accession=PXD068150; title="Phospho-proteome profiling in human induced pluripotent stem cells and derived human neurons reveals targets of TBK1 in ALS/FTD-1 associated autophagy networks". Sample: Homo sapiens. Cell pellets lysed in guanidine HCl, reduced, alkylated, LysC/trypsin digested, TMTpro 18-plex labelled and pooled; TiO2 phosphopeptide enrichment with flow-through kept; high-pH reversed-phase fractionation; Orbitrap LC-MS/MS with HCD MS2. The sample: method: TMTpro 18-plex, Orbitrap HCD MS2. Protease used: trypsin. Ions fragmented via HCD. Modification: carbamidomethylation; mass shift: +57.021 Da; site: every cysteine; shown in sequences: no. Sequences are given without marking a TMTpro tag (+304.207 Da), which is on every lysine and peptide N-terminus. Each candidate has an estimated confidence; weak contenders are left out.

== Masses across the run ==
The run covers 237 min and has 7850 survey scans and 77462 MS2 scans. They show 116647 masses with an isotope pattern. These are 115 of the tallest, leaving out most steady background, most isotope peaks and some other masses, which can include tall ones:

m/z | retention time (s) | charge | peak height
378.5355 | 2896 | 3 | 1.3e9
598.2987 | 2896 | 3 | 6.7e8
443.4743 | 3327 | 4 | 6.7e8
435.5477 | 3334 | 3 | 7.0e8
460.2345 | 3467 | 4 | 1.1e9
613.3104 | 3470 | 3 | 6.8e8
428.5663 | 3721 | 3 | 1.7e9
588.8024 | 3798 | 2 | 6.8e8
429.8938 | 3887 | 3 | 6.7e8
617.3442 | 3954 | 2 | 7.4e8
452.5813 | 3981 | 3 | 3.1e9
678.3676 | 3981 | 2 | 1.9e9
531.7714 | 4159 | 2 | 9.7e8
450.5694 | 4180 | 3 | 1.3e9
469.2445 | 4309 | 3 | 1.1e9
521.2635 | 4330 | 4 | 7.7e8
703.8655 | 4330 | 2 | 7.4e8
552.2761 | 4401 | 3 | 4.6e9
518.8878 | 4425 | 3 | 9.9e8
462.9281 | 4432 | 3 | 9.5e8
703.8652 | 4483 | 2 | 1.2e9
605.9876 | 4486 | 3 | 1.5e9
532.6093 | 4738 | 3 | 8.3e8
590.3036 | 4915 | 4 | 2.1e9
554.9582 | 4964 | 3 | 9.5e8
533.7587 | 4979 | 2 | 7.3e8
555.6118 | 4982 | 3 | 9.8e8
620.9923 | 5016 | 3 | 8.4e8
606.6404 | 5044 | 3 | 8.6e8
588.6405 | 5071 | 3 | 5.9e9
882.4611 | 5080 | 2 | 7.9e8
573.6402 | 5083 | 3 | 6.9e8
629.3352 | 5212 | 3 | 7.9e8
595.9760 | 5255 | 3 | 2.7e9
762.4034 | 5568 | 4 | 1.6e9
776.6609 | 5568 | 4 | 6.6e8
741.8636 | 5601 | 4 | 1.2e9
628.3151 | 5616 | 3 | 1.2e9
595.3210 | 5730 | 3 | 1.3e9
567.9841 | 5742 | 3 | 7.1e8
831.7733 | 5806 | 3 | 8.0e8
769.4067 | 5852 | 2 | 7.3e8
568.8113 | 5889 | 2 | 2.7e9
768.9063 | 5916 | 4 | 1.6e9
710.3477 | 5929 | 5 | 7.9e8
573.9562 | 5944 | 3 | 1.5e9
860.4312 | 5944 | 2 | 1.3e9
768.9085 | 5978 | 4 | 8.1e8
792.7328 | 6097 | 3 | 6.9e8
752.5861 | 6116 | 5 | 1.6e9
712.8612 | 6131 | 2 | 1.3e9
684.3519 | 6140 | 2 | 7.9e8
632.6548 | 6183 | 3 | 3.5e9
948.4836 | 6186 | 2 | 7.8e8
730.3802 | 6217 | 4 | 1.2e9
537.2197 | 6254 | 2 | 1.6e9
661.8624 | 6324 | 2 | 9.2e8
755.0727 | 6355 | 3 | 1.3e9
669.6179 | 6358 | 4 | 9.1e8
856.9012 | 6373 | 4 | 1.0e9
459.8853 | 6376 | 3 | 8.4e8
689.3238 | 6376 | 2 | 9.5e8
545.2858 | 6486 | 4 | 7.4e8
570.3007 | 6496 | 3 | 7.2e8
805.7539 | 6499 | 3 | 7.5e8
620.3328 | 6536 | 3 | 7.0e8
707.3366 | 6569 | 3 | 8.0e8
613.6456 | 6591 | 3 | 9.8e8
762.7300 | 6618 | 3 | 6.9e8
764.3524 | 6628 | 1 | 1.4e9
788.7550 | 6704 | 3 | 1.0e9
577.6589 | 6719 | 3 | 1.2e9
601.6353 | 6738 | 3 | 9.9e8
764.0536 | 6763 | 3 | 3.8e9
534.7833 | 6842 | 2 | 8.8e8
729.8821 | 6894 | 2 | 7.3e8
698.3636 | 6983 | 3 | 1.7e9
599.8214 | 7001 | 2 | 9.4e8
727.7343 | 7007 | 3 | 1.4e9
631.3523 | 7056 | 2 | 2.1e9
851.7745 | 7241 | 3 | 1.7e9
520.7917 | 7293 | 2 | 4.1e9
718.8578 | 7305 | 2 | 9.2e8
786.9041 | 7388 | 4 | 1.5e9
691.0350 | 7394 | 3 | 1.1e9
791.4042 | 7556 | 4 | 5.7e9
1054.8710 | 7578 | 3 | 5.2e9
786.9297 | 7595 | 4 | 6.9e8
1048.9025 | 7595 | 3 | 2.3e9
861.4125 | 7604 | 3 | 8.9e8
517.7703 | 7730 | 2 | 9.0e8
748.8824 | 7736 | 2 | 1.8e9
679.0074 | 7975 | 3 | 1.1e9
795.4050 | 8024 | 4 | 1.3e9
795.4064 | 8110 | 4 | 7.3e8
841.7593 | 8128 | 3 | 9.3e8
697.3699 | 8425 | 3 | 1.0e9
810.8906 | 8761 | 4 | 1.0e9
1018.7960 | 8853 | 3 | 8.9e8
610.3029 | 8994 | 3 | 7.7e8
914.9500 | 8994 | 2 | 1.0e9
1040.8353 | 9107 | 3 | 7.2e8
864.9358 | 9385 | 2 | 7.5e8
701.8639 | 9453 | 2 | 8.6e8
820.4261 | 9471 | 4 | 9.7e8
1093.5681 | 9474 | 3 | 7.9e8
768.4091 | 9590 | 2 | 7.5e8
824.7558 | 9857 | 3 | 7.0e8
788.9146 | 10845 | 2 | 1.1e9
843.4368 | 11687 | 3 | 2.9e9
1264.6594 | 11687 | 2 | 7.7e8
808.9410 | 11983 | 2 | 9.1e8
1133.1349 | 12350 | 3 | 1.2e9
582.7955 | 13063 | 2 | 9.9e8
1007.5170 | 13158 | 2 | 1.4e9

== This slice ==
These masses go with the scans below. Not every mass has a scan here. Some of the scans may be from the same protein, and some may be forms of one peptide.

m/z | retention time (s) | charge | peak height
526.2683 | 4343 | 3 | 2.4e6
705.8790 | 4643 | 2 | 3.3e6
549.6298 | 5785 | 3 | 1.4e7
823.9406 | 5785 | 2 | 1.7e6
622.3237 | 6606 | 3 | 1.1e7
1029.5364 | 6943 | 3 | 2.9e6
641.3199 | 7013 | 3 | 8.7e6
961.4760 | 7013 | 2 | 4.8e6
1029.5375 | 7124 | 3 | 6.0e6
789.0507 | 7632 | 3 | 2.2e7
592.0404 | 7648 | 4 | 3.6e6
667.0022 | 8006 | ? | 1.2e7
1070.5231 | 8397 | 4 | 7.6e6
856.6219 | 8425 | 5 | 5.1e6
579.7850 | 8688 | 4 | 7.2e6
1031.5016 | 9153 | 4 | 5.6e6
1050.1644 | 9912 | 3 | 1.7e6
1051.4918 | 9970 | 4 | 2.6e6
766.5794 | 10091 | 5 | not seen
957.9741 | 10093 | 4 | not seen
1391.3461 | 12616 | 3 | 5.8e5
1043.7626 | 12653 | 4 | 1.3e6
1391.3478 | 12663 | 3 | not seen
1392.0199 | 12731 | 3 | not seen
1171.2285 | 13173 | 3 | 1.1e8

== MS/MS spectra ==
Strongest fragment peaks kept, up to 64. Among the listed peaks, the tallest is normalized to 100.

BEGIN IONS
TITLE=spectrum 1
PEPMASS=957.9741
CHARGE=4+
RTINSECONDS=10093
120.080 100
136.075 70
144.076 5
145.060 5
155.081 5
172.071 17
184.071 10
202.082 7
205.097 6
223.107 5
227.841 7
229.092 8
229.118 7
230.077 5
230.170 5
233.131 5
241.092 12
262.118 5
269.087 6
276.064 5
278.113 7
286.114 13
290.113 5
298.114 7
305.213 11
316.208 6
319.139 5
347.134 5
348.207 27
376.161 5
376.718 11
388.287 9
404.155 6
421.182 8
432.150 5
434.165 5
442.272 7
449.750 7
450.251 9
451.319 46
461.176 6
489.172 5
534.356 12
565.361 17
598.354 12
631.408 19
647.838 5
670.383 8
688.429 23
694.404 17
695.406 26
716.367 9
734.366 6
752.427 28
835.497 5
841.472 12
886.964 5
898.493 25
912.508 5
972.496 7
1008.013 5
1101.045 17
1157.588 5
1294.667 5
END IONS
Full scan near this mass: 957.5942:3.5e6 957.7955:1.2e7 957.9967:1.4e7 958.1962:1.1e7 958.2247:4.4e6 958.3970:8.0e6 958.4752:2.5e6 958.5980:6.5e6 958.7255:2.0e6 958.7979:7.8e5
Identified fragments:
120.080	Imm-F
305.213	intact tag
442.272	b1
449.750	b5++
451.319	y1
489.172	int QAEC
565.361	y2
647.838	b9++
670.383	b3
694.404	y3
716.367	b10++
734.366	b18+++
841.472	y4
886.964	b13++
898.493	b5
912.508	y5
972.496	b15++
1008.013	b16++
1101.045	b18++
1157.588	b19++
1294.667	b9
Match: HIDIDPNNAHILDGNAADLQAECDAFENK - high, 99%
Protein: Glucosamine-6-phosphate deaminase 2 (GNPDA2, Q8TDQ7)

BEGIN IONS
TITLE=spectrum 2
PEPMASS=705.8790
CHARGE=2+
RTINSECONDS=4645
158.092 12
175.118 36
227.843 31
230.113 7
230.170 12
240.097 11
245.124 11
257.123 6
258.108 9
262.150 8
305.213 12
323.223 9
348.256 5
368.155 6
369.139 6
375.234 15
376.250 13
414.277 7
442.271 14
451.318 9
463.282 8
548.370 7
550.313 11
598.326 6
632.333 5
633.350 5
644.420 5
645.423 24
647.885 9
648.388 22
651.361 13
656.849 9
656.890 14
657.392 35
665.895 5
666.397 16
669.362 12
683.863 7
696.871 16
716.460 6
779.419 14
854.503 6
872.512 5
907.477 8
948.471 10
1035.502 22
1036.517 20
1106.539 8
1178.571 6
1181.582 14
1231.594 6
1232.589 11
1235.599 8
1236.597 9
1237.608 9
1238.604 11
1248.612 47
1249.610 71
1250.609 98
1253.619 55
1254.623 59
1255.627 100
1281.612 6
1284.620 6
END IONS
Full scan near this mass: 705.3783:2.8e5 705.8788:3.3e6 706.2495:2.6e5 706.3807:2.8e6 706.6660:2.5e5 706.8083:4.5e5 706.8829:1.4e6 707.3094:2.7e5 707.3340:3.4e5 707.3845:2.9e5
Identified fragments:
158.092	y1-NH3
175.118	y1
245.124	y2-NH3
262.150	y2
305.213	intact tag
348.256	a1
375.234	y3
376.250	b1
463.282	b2
550.313	b3
632.333	y5
633.350	b4-H2O
651.361	b4
696.871	precursor-H2O++
779.419	b5
907.477	b6
948.471	y8
1035.502	y9
1036.517	b7
Match: ASSTQQEISR - high, 99%
Protein: TRIO and F-actin-binding protein (TRIOBP, Q9H2D6)

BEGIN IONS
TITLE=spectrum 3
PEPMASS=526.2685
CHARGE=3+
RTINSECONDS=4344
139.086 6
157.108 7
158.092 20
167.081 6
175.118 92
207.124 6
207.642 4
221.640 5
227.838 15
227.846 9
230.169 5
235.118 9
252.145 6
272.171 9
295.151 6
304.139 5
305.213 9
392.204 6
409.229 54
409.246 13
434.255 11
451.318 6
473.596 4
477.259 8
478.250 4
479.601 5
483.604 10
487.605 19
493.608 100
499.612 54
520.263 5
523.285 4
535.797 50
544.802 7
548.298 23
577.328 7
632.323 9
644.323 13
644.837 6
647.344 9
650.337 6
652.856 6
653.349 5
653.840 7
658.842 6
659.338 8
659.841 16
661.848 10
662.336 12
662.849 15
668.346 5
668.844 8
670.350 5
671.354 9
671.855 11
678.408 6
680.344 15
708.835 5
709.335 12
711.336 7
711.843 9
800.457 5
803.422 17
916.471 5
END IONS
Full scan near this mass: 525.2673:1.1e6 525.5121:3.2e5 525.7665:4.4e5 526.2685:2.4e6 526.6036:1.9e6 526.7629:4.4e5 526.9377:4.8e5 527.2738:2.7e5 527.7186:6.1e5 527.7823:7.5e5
Identified fragments:
157.108	y1-H2O
158.092	y1-NH3
175.118	y1
207.124	int PH-CO
235.118	int PH
295.151	y2-NH3
305.213	intact tag
392.204	y3-NH3
409.229	y3
409.246	b4++
434.255	b1
478.250	y4-H3PO4
493.608	precursor-H3PO4+++
520.263	precursor-H2O+++
523.285	y9-H3PO4++
535.797	b7-H3PO4++
548.298	b2
652.856	b9-H3PO4++
662.336	y6-H3PO4
800.457	b4-NH3
Match: ENLRPSS(+79.97)PHR - high, 98%
Protein: TRIO and F-actin-binding protein (TRIOBP, Q9H2D6)

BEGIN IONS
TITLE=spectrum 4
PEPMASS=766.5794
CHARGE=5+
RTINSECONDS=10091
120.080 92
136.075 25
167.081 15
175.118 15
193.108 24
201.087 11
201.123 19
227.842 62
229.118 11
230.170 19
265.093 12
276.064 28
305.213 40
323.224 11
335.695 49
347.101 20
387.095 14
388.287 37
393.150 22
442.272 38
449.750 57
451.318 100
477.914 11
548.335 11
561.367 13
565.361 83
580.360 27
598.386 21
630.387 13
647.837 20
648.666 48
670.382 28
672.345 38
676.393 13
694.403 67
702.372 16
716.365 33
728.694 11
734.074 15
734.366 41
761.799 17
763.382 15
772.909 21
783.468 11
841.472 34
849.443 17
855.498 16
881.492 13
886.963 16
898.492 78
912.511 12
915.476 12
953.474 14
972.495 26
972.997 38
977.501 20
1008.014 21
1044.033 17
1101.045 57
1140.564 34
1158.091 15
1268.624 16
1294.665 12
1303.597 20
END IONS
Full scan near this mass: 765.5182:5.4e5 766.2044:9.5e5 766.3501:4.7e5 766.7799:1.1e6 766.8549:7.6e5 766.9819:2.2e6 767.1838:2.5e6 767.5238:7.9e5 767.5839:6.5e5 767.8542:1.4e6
Same neutral mass as scan 1, at another charge and at about the same time. Shared peaks include that scan's b16++, b18++, b18+++, y1, y2, y3, y4 and y5.
Identified fragments:
120.080	Imm-F
201.087	int AE
201.123	int ID-CO
229.118	int ID
276.064	int CD
305.213	intact tag
335.695	b3++
347.101	int CDA
442.272	b1
449.750	b5++
451.318	y1
477.914	b10+++
548.335	y2-NH3
565.361	y2
647.837	b9++
648.666	b15+++
670.382	b3
672.345	b16+++
676.393	y3-H2O
694.403	y3
716.365	b10++
734.366	b18+++
772.909	b11++
783.468	b4
841.472	y4
886.963	b13++
898.492	b5
912.511	y5
915.476	b14++
972.495	b15++
972.997	b15++ 13C
1008.014	b16++
1101.045	b18++
1294.665	b9
Match: HIDIDPNNAHILDGNAADLQAECDAFENK - high, 99%
Protein: Glucosamine-6-phosphate deaminase 2 (GNPDA2, Q8TDQ7)

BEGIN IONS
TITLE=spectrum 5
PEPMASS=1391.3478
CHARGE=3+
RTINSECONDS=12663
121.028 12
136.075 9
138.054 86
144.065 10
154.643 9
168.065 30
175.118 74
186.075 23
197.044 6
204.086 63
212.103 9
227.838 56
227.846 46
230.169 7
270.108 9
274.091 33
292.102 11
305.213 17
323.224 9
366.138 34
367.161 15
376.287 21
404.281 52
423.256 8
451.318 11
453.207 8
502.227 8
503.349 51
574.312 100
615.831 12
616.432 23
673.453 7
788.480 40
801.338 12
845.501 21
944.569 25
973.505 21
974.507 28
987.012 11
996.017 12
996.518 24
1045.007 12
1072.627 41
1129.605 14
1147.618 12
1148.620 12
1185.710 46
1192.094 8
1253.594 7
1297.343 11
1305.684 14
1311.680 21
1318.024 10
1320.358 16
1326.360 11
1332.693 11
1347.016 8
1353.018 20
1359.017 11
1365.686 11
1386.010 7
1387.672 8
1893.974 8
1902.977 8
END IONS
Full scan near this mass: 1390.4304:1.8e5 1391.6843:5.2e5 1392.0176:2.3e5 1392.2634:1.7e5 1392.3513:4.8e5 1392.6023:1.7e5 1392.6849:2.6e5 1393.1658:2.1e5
Identified fragments:
136.075	Imm-Y
175.118	y1
212.103	int PGG
270.108	int PGD
305.213	intact tag
367.161	int PPGD
376.287	a1
404.281	b1
453.207	y3
503.349	b2
574.312	y10++
615.831	y11-H3PO4++
616.432	b3
673.453	b4
788.480	b5
845.501	b6
944.569	b7
996.017	y19-H3PO4++
996.518	y19-H3PO4++ 13C
1045.007	y19++
1072.627	b8
1129.605	y10-H2O
1147.618	y10
1148.620	y10 13C
1185.710	b9
1893.974	y18-H3PO4
Match: VVLGDGVQLPPGDYSTT(+79.97)PGGTLFSTT(+79.97)PGGTRIIYDR - low, 50%; alternatively VVLGDGVQLPPGDYS(+79.97)TTPGGTLFSTT(+79.97)PGGTRIIYDR - very low, 15%; alternatively VVLGDGVQLPPGDYST(+79.97)TPGGTLFSTT(+79.97)PGGTRIIYDR - very low, 5%
Protein: Eukaryotic translation initiation factor 4E-binding protein 1 (EIF4EBP1, Q13541), if the peptide is right

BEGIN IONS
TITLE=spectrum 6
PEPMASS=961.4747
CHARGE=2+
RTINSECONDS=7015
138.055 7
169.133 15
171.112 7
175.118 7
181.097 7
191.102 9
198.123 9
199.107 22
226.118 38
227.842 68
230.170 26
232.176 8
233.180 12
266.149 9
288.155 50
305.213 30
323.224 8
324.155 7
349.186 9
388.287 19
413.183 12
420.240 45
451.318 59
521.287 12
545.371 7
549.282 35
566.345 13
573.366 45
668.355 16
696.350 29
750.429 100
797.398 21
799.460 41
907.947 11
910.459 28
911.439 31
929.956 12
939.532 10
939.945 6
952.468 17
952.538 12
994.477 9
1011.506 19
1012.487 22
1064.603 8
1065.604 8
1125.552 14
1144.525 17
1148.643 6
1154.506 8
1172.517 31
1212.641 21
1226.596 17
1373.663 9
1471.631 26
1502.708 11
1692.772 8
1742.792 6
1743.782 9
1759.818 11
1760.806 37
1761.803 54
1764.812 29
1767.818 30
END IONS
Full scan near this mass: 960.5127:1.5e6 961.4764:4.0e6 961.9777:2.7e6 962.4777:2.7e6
Identified fragments:
305.213	intact tag
420.240	b1
451.318	y1
521.287	a2
549.282	b2
566.345	y2
668.355	a3
696.350	b3
750.429	y4
797.398	b4
910.459	y5
911.439	b5
952.468	precursor-H2O++
994.477	b6-H2O
1011.506	y6
1012.487	b6
1125.552	y7
1144.525	a7
1154.506	b7-H2O
1172.517	b7
1226.596	y8
1373.663	y9
1471.631	b10
1502.708	y10
Match: DEFTNTCPSDK - high, 99%
Protein: Chloride intracellular channel protein 4 (CLIC4, Q9Y696)

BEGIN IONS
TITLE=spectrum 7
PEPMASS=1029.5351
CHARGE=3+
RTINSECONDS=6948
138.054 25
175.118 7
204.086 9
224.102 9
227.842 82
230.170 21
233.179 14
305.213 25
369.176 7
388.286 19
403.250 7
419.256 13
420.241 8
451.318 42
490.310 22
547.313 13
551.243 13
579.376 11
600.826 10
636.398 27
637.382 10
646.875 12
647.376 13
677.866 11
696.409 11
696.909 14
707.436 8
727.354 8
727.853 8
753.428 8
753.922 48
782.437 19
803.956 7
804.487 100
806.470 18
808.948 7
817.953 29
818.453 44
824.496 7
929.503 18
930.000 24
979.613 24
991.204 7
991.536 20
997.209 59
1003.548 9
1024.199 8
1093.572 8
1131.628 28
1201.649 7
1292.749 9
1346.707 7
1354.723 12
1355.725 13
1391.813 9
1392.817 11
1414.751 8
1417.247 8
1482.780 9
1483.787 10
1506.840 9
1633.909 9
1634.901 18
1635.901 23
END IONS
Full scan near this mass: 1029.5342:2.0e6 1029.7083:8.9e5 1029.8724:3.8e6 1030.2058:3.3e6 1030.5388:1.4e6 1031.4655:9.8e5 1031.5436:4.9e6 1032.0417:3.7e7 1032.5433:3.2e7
Identified fragments: -
Match: unidentified

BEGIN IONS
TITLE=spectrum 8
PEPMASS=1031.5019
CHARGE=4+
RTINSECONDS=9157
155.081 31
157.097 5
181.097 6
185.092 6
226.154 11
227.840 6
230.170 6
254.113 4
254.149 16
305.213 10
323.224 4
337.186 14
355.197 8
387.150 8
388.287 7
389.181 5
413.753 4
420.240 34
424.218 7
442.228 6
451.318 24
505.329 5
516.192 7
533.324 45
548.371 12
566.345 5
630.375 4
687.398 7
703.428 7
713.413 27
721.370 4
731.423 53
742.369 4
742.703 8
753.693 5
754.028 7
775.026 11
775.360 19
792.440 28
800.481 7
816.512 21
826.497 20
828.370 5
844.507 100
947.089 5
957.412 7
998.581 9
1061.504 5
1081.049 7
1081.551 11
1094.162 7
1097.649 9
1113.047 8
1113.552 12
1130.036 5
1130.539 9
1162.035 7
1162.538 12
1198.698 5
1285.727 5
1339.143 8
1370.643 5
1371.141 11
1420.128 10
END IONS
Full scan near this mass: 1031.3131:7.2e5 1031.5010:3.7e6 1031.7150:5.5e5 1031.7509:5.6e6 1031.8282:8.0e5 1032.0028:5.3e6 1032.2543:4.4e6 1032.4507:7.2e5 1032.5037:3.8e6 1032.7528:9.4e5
Identified fragments:
155.081	int PG
157.097	int GV
185.092	int SP
254.149	int PGV
305.213	intact tag
355.197	int PGVT
387.150	int PSSD
420.240	b1
442.228	int PGVTS
451.318	y1
505.329	a2
516.192	int PSSDE
533.324	b2
566.345	y2
630.375	b3
703.428	a4
713.413	b4-H2O
731.423	b4
775.026	y17+++
775.360	y10-NH3++
792.440	y4
816.512	a5
826.497	b5-H2O
844.507	b5
998.581	b7
1097.649	b8
1113.047	y17-H3PO4++
1113.552	y17-H3PO4++ 13C
1130.036	y17-CH4SO++
1130.539	y17-CH4SO++ 13C
1162.035	y17++
1162.538	y17++ 13C
1198.698	b9
1285.727	b10
1370.643	y22-H3PO4++
1371.141	y22-H3PO4++ 13C
Match: DLPTIPGVTSPSSDEPPM(+15.99)EASQSHLRNS(+79.97)PEDK - medium, 65%; alternatively DLPTIPGVTSPSSDEPPM(+15.99)EASQS(+79.97)HLRNSPEDK - very low, 15%; alternatively DLPTIPGVTSPSSDEPPM(+15.99)EAS(+79.97)QSHLRNSPEDK - very low, 10%
Protein: Eukaryotic translation initiation factor 4E-binding protein 1 (EIF4EBP1, Q13541)

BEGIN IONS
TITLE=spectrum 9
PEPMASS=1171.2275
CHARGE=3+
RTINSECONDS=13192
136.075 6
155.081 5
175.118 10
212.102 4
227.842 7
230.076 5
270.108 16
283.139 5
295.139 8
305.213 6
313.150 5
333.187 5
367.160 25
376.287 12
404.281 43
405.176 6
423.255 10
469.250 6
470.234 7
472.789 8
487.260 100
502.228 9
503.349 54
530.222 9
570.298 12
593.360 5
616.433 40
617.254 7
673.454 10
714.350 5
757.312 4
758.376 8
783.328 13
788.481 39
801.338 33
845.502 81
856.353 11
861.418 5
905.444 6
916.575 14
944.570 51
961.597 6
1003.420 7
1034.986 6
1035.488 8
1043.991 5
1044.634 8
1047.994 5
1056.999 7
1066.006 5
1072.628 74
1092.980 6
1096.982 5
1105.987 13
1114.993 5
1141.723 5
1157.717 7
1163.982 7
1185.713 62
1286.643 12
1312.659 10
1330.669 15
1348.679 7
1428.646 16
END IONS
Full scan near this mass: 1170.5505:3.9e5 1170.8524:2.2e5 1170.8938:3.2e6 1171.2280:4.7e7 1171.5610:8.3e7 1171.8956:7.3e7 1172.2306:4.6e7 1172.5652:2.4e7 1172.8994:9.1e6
Identified fragments:
136.075	Imm-Y
155.081	int PG
175.118	y1
212.102	int PGG
230.076	int GDG
270.108	int PGD
305.213	intact tag
313.150	int PGGT
333.187	y3
367.160	int PPGD
376.287	a1
404.281	b1
469.250	y5-H2O
470.234	y5-NH3
487.260	y5
503.349	b2
530.222	int PPGDY
570.298	y6-H3PO4
616.433	b3
617.254	int PPGDYS
673.454	b4
758.376	y8-H3PO4
788.481	b5
845.502	b6
856.353	y8
905.444	y9-H3PO4
916.575	a7
944.570	b7
1003.420	y9
1044.634	a8
1072.628	b8
1114.993	y22-H3PO4++
1157.717	a9
1163.982	y22++
1185.713	b9
1330.669	y14-H3PO4
1428.646	y14
Match: VVLGDGVQLPPGDYSTT(+79.97)PGGTLFSTT(+79.97)PGGTR - low, 55%; alternatively VVLGDGVQLPPGDYS(+79.97)TTPGGTLFSTT(+79.97)PGGTR - very low, 20%; alternatively VVLGDGVQLPPGDY(+79.97)STTPGGTLFSTT(+79.97)PGGTR - very low, 15%; alternatively VVLGDGVQLPPGDYST(+79.97)TPGGTLFSTT(+79.97)PGGTR - very low, 10%
Protein: Eukaryotic translation initiation factor 4E-binding protein 1 (EIF4EBP1, Q13541)

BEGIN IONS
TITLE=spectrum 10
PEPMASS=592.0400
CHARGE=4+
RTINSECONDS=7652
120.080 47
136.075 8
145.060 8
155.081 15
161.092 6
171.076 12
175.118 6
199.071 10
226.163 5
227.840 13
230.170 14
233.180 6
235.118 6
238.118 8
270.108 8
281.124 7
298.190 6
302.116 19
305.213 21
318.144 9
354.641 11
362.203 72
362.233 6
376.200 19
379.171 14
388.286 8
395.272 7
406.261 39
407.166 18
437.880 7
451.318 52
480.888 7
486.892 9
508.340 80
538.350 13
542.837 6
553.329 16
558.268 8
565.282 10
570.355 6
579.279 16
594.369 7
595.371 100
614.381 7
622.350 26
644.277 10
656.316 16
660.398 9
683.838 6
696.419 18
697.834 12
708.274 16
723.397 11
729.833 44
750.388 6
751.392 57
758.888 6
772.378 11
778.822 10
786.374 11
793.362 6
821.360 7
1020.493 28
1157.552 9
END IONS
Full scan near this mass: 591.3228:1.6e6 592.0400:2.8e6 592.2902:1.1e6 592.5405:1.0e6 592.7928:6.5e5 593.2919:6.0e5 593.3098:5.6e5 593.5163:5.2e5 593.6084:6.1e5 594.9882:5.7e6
Identified fragments:
120.080	Imm-F
145.060	int SG
155.081	int PG
226.163	y1++
235.118	int HP
270.108	int PGD
298.190	y3++
302.116	int PGM(+15.99)
305.213	intact tag
406.261	b1
407.166	int PGDH
451.318	y1
508.340	y2
553.329	b2
579.279	b8-H3PO4++
595.371	y3
622.350	b3-H3PO4
656.316	b10-H3PO4++
696.419	y4
729.833	b11-H3PO4++
751.392	b4-H3PO4
758.888	y12++
778.822	b11++
786.374	b12-H3PO4++
1020.493	b7-H3PO4
1157.552	b8-H3PO4
Match: TFS(+79.97)EPGDHPGM(+15.99)LTSGK - high, 99%
Protein: Uridine-cytidine kinase 1 (UCK1, Q9HA47)

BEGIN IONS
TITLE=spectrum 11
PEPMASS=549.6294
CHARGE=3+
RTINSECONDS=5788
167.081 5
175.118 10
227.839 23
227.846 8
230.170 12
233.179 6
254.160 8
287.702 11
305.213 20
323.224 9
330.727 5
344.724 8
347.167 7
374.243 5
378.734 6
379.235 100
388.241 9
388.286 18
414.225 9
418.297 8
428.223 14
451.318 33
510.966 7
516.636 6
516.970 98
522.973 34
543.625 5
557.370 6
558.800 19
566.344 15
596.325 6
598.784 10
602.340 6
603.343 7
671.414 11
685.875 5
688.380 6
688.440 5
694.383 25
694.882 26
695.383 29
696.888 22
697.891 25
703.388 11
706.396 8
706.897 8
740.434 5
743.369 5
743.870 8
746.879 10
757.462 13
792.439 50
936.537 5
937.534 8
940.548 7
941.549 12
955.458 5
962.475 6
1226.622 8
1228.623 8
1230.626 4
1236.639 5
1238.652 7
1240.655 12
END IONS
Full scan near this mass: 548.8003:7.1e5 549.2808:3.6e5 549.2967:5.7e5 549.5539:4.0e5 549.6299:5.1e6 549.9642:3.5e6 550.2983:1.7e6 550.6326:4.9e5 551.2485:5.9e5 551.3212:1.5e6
Identified fragments:
287.702	b2++
305.213	intact tag
344.724	b3++
379.235	b4-H3PO4++
418.297	b1
428.223	b4++
451.318	y1
516.970	precursor-H3PO4+++
543.625	precursor-H2O+++
557.370	b2-NH3
566.344	y2
598.784	b7++
671.414	b3-NH3
688.440	b3
695.383	y3
757.462	b4-H3PO4
792.439	y4
Match: LRNS(+79.97)PEDK - high, 99%
Protein: Eukaryotic translation initiation factor 4E-binding protein 1 (EIF4EBP1, Q13541)

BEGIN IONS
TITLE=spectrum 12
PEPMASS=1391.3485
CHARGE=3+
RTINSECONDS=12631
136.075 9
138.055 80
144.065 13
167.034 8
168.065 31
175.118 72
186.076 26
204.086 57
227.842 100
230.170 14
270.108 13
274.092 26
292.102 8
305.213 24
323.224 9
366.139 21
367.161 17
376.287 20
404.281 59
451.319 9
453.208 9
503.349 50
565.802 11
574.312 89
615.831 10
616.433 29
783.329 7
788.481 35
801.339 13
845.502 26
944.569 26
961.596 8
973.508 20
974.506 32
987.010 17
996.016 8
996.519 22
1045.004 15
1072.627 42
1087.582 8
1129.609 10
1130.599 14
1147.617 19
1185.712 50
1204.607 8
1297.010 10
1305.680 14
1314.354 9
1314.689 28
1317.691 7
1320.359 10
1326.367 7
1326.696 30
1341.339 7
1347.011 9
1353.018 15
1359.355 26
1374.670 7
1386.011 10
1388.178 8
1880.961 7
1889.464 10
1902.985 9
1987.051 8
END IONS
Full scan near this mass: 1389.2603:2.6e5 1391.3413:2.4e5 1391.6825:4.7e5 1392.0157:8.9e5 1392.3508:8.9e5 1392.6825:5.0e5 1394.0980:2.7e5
Identified fragments:
136.075	Imm-Y
175.118	y1
270.108	int PGD
305.213	intact tag
367.161	int PPGD
376.287	a1
404.281	b1
453.208	y3
503.349	b2
565.802	y10-NH3++
574.312	y10++
615.831	y11-H3PO4++
616.433	b3
788.481	b5
845.502	b6
944.569	b7
996.016	y19-H3PO4++
1045.004	y19++
1072.627	b8
1129.609	y10-H2O
1130.599	y10-NH3
1147.617	y10
1185.712	b9
Match: VVLGDGVQLPPGDYSTT(+79.97)PGGTLFSTT(+79.97)PGGTRIIYDR - low, 60%; alternatively VVLGDGVQLPPGDYS(+79.97)TTPGGTLFSTT(+79.97)PGGTRIIYDR - very low, 15%; alternatively VVLGDGVQLPPGDYST(+79.97)TPGGTLFSTT(+79.97)PGGTRIIYDR - very low, 5%
Protein: Eukaryotic translation initiation factor 4E-binding protein 1 (EIF4EBP1, Q13541), if the peptide is right

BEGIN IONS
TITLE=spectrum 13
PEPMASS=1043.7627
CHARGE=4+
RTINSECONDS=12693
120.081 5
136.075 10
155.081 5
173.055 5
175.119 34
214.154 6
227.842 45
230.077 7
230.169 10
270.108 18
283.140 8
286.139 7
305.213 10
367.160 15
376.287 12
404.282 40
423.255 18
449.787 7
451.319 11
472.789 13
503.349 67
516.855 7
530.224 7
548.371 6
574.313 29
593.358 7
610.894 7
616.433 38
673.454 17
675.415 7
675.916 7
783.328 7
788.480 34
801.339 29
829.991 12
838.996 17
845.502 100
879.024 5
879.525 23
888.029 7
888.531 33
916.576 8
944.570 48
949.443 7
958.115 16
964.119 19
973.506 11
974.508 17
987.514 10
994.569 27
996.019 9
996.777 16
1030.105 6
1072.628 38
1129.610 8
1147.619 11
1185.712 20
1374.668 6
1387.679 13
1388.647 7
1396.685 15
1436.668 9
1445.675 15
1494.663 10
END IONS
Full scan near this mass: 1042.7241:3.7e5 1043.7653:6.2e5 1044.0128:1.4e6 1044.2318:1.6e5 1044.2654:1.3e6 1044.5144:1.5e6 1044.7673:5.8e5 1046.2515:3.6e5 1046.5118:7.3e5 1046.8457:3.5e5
Identified fragments:
120.081	Imm-F
136.075	Imm-Y
155.081	int PG
173.055	int GD
175.119	y1
230.077	int GDG
270.108	int PGD
286.139	int LGD
305.213	intact tag
367.160	int PPGD
376.287	a1
404.282	b1
503.349	b2
530.224	int PPGDY
574.313	y10++
616.433	b3
673.454	b4
788.480	b5
845.502	b6
916.576	a7
944.570	b7
996.019	y19-H3PO4++
1072.628	b8
1129.610	y10-H2O
1147.619	y10
1185.712	b9
Match: VVLGDGVQLPPGDYSTT(+79.97)PGGTLFSTT(+79.97)PGGTRIIYDR - very low, 15%; alternatively VVLGDGVQLPPGDYSTT(+79.97)PGGTLFS(+79.97)TTPGGTRIIYDR - very low, 10%; alternatively VVLGDGVQLPPGDYSTT(+79.97)PGGT(+79.97)LFSTTPGGTRIIYDR - very low, 10%; alternatively VVLGDGVQLPPGDYS(+79.97)TTPGGTLFSTT(+79.97)PGGTRIIYDR - very low, 10%
Protein: Eukaryotic translation initiation factor 4E-binding protein 1 (EIF4EBP1, Q13541), if the peptide is right

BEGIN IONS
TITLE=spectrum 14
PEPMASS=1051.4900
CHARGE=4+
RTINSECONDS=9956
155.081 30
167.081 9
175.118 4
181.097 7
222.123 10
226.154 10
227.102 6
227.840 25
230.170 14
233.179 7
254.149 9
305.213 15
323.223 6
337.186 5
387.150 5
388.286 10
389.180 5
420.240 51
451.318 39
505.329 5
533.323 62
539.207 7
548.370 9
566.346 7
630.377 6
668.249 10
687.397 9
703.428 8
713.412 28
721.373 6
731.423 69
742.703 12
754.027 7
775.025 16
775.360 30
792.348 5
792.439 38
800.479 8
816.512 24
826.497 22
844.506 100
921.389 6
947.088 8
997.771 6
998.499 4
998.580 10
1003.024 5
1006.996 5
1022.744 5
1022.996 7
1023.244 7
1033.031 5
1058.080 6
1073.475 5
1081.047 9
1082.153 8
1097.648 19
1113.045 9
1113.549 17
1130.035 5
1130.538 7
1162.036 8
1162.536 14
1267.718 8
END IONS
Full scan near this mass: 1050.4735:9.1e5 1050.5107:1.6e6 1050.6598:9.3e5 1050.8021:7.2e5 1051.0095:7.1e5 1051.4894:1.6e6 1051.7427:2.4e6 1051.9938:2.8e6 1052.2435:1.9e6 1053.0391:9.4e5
Against scan 11, the neutral mass is about 2556.06 Da heavier. Shared peaks include scan 11's y1, y2 and y4.
Identified fragments:
155.081	int PG
227.102	int EP
254.149	int PGV
305.213	intact tag
387.150	int PSSD
420.240	b1
451.318	y1
505.329	a2
533.323	b2
566.346	y2
630.377	b3
703.428	a4
713.412	b4-H2O
731.423	b4
775.025	y17+++
775.360	y10-NH3++
792.439	y4
816.512	a5
826.497	b5-H2O
844.506	b5
998.580	b7
1073.475	y6
1097.648	b8
1113.045	y17-H3PO4++
1113.549	y17-H3PO4++ 13C
1130.035	y17-CH4SO++
1130.538	y17-CH4SO++ 13C
1162.036	y17++
1162.536	y17++ 13C
1267.718	b10-H3PO4
Match: DLPTIPGVTS(+79.97)PSSDEPPM(+15.99)EASQSHLRNS(+79.97)PEDK - low, 50%; alternatively DLPTIPGVTSPSS(+79.97)DEPPM(+15.99)EASQSHLRNS(+79.97)PEDK - very low, 10%; alternatively DLPTIPGVTSPS(+79.97)SDEPPM(+15.99)EASQSHLRNS(+79.97)PEDK - very low, 10%; alternatively DLPTIPGVT(+79.97)SPSSDEPPM(+15.99)EASQSHLRNS(+79.97)PEDK - very low, 5%
Protein: Eukaryotic translation initiation factor 4E-binding protein 1 (EIF4EBP1, Q13541), if the peptide is right

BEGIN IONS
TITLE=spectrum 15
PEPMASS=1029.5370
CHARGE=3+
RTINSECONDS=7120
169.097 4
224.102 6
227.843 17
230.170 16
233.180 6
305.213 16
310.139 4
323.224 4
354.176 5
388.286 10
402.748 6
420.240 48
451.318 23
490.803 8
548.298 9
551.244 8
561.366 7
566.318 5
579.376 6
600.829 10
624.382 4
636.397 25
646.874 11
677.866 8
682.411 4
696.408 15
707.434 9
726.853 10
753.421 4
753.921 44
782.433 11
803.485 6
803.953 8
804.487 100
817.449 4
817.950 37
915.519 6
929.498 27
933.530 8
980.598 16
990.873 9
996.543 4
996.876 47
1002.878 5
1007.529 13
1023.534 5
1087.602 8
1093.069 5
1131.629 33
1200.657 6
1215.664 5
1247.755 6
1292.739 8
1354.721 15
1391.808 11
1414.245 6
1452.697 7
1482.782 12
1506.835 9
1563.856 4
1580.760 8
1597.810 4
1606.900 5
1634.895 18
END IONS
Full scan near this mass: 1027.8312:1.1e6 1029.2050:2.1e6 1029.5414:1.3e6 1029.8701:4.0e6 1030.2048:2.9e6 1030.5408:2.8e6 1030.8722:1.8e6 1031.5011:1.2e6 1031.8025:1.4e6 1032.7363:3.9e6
Identified fragments: -
Match: not identified

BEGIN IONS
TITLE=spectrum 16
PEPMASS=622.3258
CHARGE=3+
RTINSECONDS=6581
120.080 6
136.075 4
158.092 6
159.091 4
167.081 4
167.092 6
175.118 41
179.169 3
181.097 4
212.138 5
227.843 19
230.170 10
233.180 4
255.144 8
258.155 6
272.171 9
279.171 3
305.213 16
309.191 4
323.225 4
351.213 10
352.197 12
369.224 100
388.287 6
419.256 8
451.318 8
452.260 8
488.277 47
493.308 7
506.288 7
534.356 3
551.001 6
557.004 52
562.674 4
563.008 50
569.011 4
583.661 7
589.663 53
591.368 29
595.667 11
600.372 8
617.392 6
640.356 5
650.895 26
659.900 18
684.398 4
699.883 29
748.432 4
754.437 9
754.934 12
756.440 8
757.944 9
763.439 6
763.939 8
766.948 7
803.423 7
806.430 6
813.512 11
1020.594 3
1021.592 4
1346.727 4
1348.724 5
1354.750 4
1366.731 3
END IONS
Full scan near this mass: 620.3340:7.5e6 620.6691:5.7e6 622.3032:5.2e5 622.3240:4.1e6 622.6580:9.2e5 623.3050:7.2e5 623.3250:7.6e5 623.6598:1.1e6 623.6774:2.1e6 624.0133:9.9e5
Identified fragments:
158.092	y1-NH3
175.118	y1
255.144	y2-NH3
272.171	y2
305.213	intact tag
351.213	y3-H2O
352.197	y3-NH3
369.224	y3
419.256	b1
452.260	y4-H3PO4
488.277	b2-H3PO4
493.308	y6-H3PO4++
534.356	int TK
589.663	precursor-H3PO4+++
591.368	y8-H3PO4++
640.356	y8++
684.398	b4-H3PO4
699.883	b7-H3PO4++
1348.724	y9-H3PO4
Match: NS(+79.97)PVTKT(+79.97)PPR - high, 98%
Protein: Eukaryotic translation initiation factor 4E-binding protein 1 (EIF4EBP1, Q13541)

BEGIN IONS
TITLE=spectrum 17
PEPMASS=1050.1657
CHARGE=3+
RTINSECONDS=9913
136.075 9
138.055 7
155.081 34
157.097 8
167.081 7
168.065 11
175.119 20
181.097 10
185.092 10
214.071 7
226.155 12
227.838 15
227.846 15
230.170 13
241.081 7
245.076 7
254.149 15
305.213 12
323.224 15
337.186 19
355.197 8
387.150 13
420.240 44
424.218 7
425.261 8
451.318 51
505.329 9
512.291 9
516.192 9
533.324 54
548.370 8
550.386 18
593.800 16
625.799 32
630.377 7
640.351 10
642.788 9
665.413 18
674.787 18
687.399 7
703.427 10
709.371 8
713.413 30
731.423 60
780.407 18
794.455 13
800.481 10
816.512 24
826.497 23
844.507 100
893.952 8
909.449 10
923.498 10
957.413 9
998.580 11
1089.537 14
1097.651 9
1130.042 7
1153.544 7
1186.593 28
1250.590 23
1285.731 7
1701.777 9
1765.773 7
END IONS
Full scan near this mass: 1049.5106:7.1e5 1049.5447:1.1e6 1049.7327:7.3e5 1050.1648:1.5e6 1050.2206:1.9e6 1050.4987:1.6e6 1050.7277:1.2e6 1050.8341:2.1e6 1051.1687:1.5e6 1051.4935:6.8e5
Identified fragments:
155.081	int PG
157.097	int GV
167.081	int SP-H2O
175.119	y1
185.092	int SP
245.076	int DE
254.149	int PGV
305.213	intact tag
355.197	int PGVT
387.150	int PSSD
420.240	b1
425.261	y3
505.329	a2
512.291	y4
516.192	int PSSDE
533.324	b2
625.799	y11-H3PO4++
630.377	b3
640.351	y5
642.788	y11-CH4SO++
674.787	y11++
703.427	a4
709.371	y6-H3PO4
713.413	b4-H2O
731.423	b4
780.407	y7-H3PO4
816.512	a5
826.497	b5-H2O
844.507	b5
909.449	y8-H3PO4
998.580	b7
1097.651	b8
1153.544	y10-H3PO4
1250.590	y11-H3PO4
1285.731	b10
1765.773	y16-H3PO4
Match: DLPTIPGVTSPSSDEPPM(+15.99)EAS(+79.97)QSHLR - high, 99%
Protein: Eukaryotic translation initiation factor 4E-binding protein 1 (EIF4EBP1, Q13541)

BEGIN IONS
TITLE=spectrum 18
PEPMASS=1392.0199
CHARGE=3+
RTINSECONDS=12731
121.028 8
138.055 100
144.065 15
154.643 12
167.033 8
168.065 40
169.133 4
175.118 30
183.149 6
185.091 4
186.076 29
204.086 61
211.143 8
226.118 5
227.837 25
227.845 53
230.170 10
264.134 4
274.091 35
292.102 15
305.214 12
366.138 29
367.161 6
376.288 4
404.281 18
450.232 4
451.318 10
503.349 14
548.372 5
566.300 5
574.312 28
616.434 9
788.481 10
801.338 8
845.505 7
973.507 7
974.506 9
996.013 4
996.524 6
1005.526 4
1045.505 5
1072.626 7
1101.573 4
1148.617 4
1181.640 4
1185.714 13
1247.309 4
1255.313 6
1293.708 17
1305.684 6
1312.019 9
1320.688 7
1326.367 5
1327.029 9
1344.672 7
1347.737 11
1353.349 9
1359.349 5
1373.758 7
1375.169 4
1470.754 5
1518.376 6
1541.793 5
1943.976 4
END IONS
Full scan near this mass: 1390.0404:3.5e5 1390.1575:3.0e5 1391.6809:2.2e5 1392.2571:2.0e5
Identified fragments:
175.118	y1
305.214	intact tag
376.288	a1
404.281	b1
503.349	b2
574.312	y10++
616.434	b3
788.481	b5
845.505	b6
996.013	y19-H3PO4++
996.524	y19-H3PO4++ 13C
1072.626	b8
1185.714	b9
Match: VVLGDGVQLPPGDYSTT(+79.97)PGGTLFSTT(+79.97)PGGTRIIYDR isolated at M+2 - very low, 20%; alternatively VVLGDGVQLPPGDYS(+79.97)TTPGGTLFSTT(+79.97)PGGTRIIYDR isolated at M+2 - very low, 10%; alternatively VVLGDGVQLPPGDYSTT(+79.97)PGGTLFS(+79.97)TTPGGTRIIYDR isolated at M+2 - very low, 10%; alternatively VVLGDGVQLPPGDY(+79.97)STTPGGTLFSTT(+79.97)PGGTRIIYDR isolated at M+2 - very low, 5%
Protein: Eukaryotic translation initiation factor 4E-binding protein 1 (EIF4EBP1, Q13541), if the peptide is right

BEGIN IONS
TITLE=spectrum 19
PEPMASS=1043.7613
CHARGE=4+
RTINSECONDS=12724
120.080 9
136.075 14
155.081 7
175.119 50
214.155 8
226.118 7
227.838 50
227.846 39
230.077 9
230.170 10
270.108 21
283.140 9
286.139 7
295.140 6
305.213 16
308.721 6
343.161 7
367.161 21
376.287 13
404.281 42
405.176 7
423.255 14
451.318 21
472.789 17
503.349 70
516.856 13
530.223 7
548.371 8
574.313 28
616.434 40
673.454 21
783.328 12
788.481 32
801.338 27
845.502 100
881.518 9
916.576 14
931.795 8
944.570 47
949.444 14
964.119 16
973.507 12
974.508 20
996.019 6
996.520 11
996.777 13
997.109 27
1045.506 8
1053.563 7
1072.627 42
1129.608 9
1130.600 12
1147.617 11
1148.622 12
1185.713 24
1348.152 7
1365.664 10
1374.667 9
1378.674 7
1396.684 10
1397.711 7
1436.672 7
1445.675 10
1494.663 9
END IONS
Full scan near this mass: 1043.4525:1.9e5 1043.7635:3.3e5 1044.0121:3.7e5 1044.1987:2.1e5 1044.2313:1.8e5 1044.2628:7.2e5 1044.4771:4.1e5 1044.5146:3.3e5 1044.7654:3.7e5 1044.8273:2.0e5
Identified fragments:
120.080	Imm-F
136.075	Imm-Y
155.081	int PG
175.119	y1
230.077	int GDG
270.108	int PGD
286.139	int LGD
305.213	intact tag
343.161	int LGDG
367.161	int PPGD
376.287	a1
404.281	b1
503.349	b2
530.223	int PPGDY
574.313	y10++
616.434	b3
673.454	b4
788.481	b5
845.502	b6
916.576	a7
944.570	b7
996.019	y19-H3PO4++
996.520	y19-H3PO4++ 13C
1072.627	b8
1129.608	y10-H2O
1130.600	y10-NH3
1147.617	y10
1148.622	y10 13C
1185.713	b9
Match: VVLGDGVQLPPGDYSTT(+79.97)PGGTLFSTT(+79.97)PGGTRIIYDR - very low, 15%; alternatively VVLGDGVQLPPGDYSTT(+79.97)PGGTLFS(+79.97)TTPGGTRIIYDR - very low, 15%; alternatively VVLGDGVQLPPGDYSTT(+79.97)PGGT(+79.97)LFSTTPGGTRIIYDR - very low, 10%; alternatively VVLGDGVQLPPGDYS(+79.97)TTPGGTLFSTT(+79.97)PGGTRIIYDR - very low, 10%
Protein: Eukaryotic translation initiation factor 4E-binding protein 1 (EIF4EBP1, Q13541), if the peptide is right

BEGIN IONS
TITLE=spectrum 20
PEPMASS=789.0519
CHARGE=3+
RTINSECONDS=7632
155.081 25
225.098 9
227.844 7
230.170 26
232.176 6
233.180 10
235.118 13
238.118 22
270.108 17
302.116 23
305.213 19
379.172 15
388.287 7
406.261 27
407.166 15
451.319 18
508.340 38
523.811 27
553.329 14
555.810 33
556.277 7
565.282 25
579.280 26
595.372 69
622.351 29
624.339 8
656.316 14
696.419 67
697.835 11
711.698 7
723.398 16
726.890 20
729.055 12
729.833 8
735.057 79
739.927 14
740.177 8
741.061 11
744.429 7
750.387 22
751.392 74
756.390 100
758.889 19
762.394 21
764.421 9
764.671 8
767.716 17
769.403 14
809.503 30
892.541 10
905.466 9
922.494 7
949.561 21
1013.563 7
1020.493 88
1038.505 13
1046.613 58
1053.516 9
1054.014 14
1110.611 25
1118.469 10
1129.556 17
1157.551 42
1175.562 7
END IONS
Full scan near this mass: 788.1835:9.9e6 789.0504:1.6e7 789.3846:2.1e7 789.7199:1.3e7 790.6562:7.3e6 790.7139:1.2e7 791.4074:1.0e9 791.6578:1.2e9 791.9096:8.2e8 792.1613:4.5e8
The same neutral mass as scan 10, in a different charge state and at about the same time. Recurring here: that scan's b1, b2, y1, y2, y3, y4 and y12++.
Identified fragments:
155.081	int PG
235.118	int HP
270.108	int PGD
302.116	int PGM(+15.99)
305.213	intact tag
406.261	b1
407.166	int PGDH
451.319	y1
508.340	y2
523.811	y8-CH4SO++
553.329	b2
555.810	y8++
579.280	b8-H3PO4++
595.372	y3
622.351	b3-H3PO4
624.339	y9++
656.316	b10-H3PO4++
696.419	y4
726.890	y12-CH4SO++
729.833	b11-H3PO4++
751.392	b4-H3PO4
756.390	precursor-H3PO4+++
758.889	y12++
767.716	precursor-CH4SO+++
809.503	y5
892.541	y6-CH4SO
905.466	b6-H3PO4
949.561	y7-CH4SO
1013.563	y7
1020.493	b7-H3PO4
1046.613	y8-CH4SO
1110.611	y8
1118.469	b7
1157.551	b8-H3PO4
Match: TFS(+79.97)EPGDHPGM(+15.99)LTSGK - high, 99%
Protein: Uridine-cytidine kinase 1 (UCK1, Q9HA47)

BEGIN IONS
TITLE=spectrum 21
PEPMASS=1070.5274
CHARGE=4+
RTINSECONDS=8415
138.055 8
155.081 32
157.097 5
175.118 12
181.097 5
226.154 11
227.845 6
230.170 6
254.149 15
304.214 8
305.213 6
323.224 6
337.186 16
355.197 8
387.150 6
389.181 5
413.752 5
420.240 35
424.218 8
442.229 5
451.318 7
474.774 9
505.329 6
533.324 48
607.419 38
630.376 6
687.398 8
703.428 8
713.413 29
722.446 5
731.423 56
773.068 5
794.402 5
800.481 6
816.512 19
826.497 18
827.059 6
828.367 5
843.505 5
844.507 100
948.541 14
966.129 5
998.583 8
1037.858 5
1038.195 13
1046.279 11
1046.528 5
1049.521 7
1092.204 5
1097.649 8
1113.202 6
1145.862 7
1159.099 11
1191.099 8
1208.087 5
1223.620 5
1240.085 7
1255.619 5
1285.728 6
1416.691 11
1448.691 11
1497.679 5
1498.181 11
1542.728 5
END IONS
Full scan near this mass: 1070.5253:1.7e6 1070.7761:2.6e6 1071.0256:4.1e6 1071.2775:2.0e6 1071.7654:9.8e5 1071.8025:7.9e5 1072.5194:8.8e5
Relative to scan 17, the neutral mass is about 1130.61 Da heavier. The peaks in common include that scan's b2, b3, b4, b5, b7, b8, b10 and y1. Shifted by that mass, divided by the ion's charge: that scan's y11++ to 1240.085 (y18++ here).
Identified fragments:
155.081	int PG
157.097	int GV
175.118	y1
254.149	int PGV
304.214	y2++
305.213	intact tag
355.197	int PGVT
387.150	int PSSD
420.240	b1
442.229	int PGVTS
474.774	y5++
505.329	a2
533.324	b2
607.419	y2
630.376	b3
703.428	a4
713.413	b4-H2O
722.446	y3
731.423	b4
816.512	a5
826.497	b5-H2O
827.059	y18+++
844.507	b5
948.541	y5
998.583	b7
1097.649	b8
1145.862	y28+++
1191.099	y18-H3PO4++
1208.087	y18-CH4SO++
1240.085	y18++
1255.619	y19-H3PO4++
1285.728	b10
1448.691	y23-H3PO4++
1497.679	y23++
1498.181	y23++ 13C
1542.728	y25-H3PO4++
Match: DLPTIPGVTSPSSDEPPM(+15.99)EASQSHLRNS(+79.97)PEDKR - medium, 65%; alternatively DLPTIPGVTSPSSDEPPM(+15.99)EASQS(+79.97)HLRNSPEDKR - very low, 15%; alternatively DLPTIPGVTSPSSDEPPM(+15.99)EAS(+79.97)QSHLRNSPEDKR - very low, 10%
Protein: Eukaryotic translation initiation factor 4E-binding protein 1 (EIF4EBP1, Q13541)

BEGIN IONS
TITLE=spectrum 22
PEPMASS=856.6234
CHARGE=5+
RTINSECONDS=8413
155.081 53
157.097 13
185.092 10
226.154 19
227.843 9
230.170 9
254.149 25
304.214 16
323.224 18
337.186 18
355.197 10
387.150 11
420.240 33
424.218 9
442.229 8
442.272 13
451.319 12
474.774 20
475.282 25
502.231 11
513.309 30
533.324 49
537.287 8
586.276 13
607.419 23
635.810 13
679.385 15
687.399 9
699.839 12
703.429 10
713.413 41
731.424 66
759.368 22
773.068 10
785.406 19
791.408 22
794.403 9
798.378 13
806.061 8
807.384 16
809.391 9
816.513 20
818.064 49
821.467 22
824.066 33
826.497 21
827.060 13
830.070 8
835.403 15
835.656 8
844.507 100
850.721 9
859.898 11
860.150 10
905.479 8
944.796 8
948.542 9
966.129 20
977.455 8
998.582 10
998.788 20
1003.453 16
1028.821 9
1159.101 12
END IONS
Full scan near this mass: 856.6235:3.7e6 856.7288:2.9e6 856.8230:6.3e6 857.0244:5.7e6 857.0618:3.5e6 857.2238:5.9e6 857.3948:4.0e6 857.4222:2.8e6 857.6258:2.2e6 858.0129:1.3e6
Identified fragments:
254.149	int PGV
304.214	y2++
355.197	int PGVT
387.150	int PSSD
420.240	b1
474.774	y5++
533.324	b2
607.419	y2
703.429	a4
713.413	b4-H2O
731.424	b4
816.513	a5
826.497	b5-H2O
844.507	b5
948.542	y5
998.582	b7
Match: DLPTIPGVTS(+79.97)PSSDEPPM(+15.99)EASQSHLRNSPEDKR - very low, 20%; alternatively DLPTIPGVTSPSSDEPPM(+15.99)EASQSHLRNS(+79.97)PEDKR - very low, 15%; alternatively DLPTIPGVTSPSSDEPPM(+15.99)EASQS(+79.97)HLRNSPEDKR - very low, 5%
Protein: Eukaryotic translation initiation factor 4E-binding protein 1 (EIF4EBP1, Q13541), if the peptide is right

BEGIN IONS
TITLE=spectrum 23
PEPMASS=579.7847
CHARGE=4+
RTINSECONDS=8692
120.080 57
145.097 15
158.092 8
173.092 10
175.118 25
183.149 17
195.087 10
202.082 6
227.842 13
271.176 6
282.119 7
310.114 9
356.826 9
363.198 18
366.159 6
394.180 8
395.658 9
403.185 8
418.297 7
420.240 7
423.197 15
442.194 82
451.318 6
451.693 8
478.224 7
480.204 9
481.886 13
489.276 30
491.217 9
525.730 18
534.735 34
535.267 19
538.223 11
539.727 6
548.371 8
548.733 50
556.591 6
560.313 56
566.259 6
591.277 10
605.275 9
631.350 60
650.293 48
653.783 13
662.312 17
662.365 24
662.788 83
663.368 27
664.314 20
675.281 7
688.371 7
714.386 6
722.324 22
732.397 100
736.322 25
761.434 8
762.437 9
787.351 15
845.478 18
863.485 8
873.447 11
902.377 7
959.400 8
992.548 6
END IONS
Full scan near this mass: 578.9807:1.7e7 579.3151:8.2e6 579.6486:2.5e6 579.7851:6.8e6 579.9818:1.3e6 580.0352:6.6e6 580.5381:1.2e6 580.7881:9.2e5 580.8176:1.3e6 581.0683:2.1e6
Identified fragments:
120.080	Imm-F
145.097	int TA-CO
158.092	y1-NH3
173.092	int TA
175.118	y1
195.087	int GH
202.082	int SN
271.176	y2-NH3
310.114	int HN(+0.98)G
366.159	b7+++
394.180	b4++
420.240	b1
423.197	int N(+0.98)GHI
442.194	b9+++
451.693	b5++
480.204	b6++
489.276	y4
491.217	b10+++
535.267	b2
539.727	b7-H2O++
548.733	b7++
560.313	y5
605.275	b8++
631.350	y6
650.293	b3
653.783	b9-H2O++
662.788	b9++
714.386	y7-H2O
732.397	y7
736.322	b10++
787.351	b4
845.478	y8
902.377	b5
959.400	b6
992.548	y9
Match: DDDHN(+0.98)GHIDFITAASNLR - high, 99%
Protein: Ubiquitin-like modifier-activating enzyme 6 (UBA6, A0AVT1)

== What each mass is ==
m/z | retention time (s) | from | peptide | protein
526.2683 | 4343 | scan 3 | ENLRPSS(+79.97)PHR | TRIOBP
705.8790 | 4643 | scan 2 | ASSTQQEISR | TRIOBP
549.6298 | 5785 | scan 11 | LRNS(+79.97)PEDK | EIF4EBP1
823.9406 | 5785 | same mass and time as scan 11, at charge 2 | LRNS(+79.97)PEDK | EIF4EBP1
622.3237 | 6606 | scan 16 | NS(+79.97)PVTKT(+79.97)PPR | EIF4EBP1
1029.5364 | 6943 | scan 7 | unknown | -
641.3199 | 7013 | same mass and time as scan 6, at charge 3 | DEFTNTCPSDK | CLIC4
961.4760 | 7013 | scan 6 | DEFTNTCPSDK | CLIC4
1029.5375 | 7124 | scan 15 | unknown | -
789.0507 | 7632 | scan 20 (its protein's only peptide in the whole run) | TFS(+79.97)EPGDHPGM(+15.99)LTSGK | UCK1 (rests on one peptide)
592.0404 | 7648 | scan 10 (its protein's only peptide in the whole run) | TFS(+79.97)EPGDHPGM(+15.99)LTSGK | UCK1 (rests on one peptide)
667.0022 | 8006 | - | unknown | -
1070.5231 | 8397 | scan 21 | DLPTIPGVTSPSSDEPPM(+15.99)EASQSHLRNS(+79.97)PEDKR (site uncertain) | EIF4EBP1
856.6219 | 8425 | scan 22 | DLPTIPGVTS(+79.97)PSSDEPPM(+15.99)EASQSHLRNSPEDKR (only a guess) | EIF4EBP1, if the peptide is right
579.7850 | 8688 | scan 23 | DDDHN(+0.98)GHIDFITAASNLR | UBA6
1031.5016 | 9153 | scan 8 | DLPTIPGVTSPSSDEPPM(+15.99)EASQSHLRNS(+79.97)PEDK (site uncertain) | EIF4EBP1
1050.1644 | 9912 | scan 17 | DLPTIPGVTSPSSDEPPM(+15.99)EAS(+79.97)QSHLR | EIF4EBP1
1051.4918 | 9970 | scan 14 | DLPTIPGVTS(+79.97)PSSDEPPM(+15.99)EASQSHLRNS(+79.97)PEDK (uncertain) | EIF4EBP1, if the peptide is right
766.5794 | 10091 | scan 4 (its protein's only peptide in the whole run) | HIDIDPNNAHILDGNAADLQAECDAFENK | GNPDA2 (rests on one peptide)
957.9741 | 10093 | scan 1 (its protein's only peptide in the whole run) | HIDIDPNNAHILDGNAADLQAECDAFENK | GNPDA2 (rests on one peptide)
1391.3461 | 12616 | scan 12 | VVLGDGVQLPPGDYSTT(+79.97)PGGTLFSTT(+79.97)PGGTRIIYDR (uncertain) | EIF4EBP1, if the peptide is right
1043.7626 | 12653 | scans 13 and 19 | VVLGDGVQLPPGDYSTT(+79.97)PGGTLFSTT(+79.97)PGGTRIIYDR (only a guess) | EIF4EBP1, if the peptide is right
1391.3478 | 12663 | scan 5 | VVLGDGVQLPPGDYSTT(+79.97)PGGTLFSTT(+79.97)PGGTRIIYDR (uncertain) | EIF4EBP1, if the peptide is right
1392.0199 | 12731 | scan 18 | VVLGDGVQLPPGDYSTT(+79.97)PGGTLFSTT(+79.97)PGGTRIIYDR isolated at M+2 (only a guess) | EIF4EBP1, if the peptide is right
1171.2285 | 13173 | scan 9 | VVLGDGVQLPPGDYSTT(+79.97)PGGTLFSTT(+79.97)PGGTR (site uncertain) | EIF4EBP1

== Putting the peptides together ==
- Scans 2 and 3: 2 peptides of TRIO and F-actin-binding protein (TRIOBP, Q9H2D6). These scans cover residues 292-301 and 876-885 of its 2365 residues.
- Scans 8, 9, 11, 16, 17 and 21: 6 peptides of Eukaryotic translation initiation factor 4E-binding protein 1 (EIF4EBP1, Q13541). These scans cover residues 21-51 and 64-106 of its 118 residues. Scans 5, 12, 13, 14, 18, 19 and 22 may belong here too.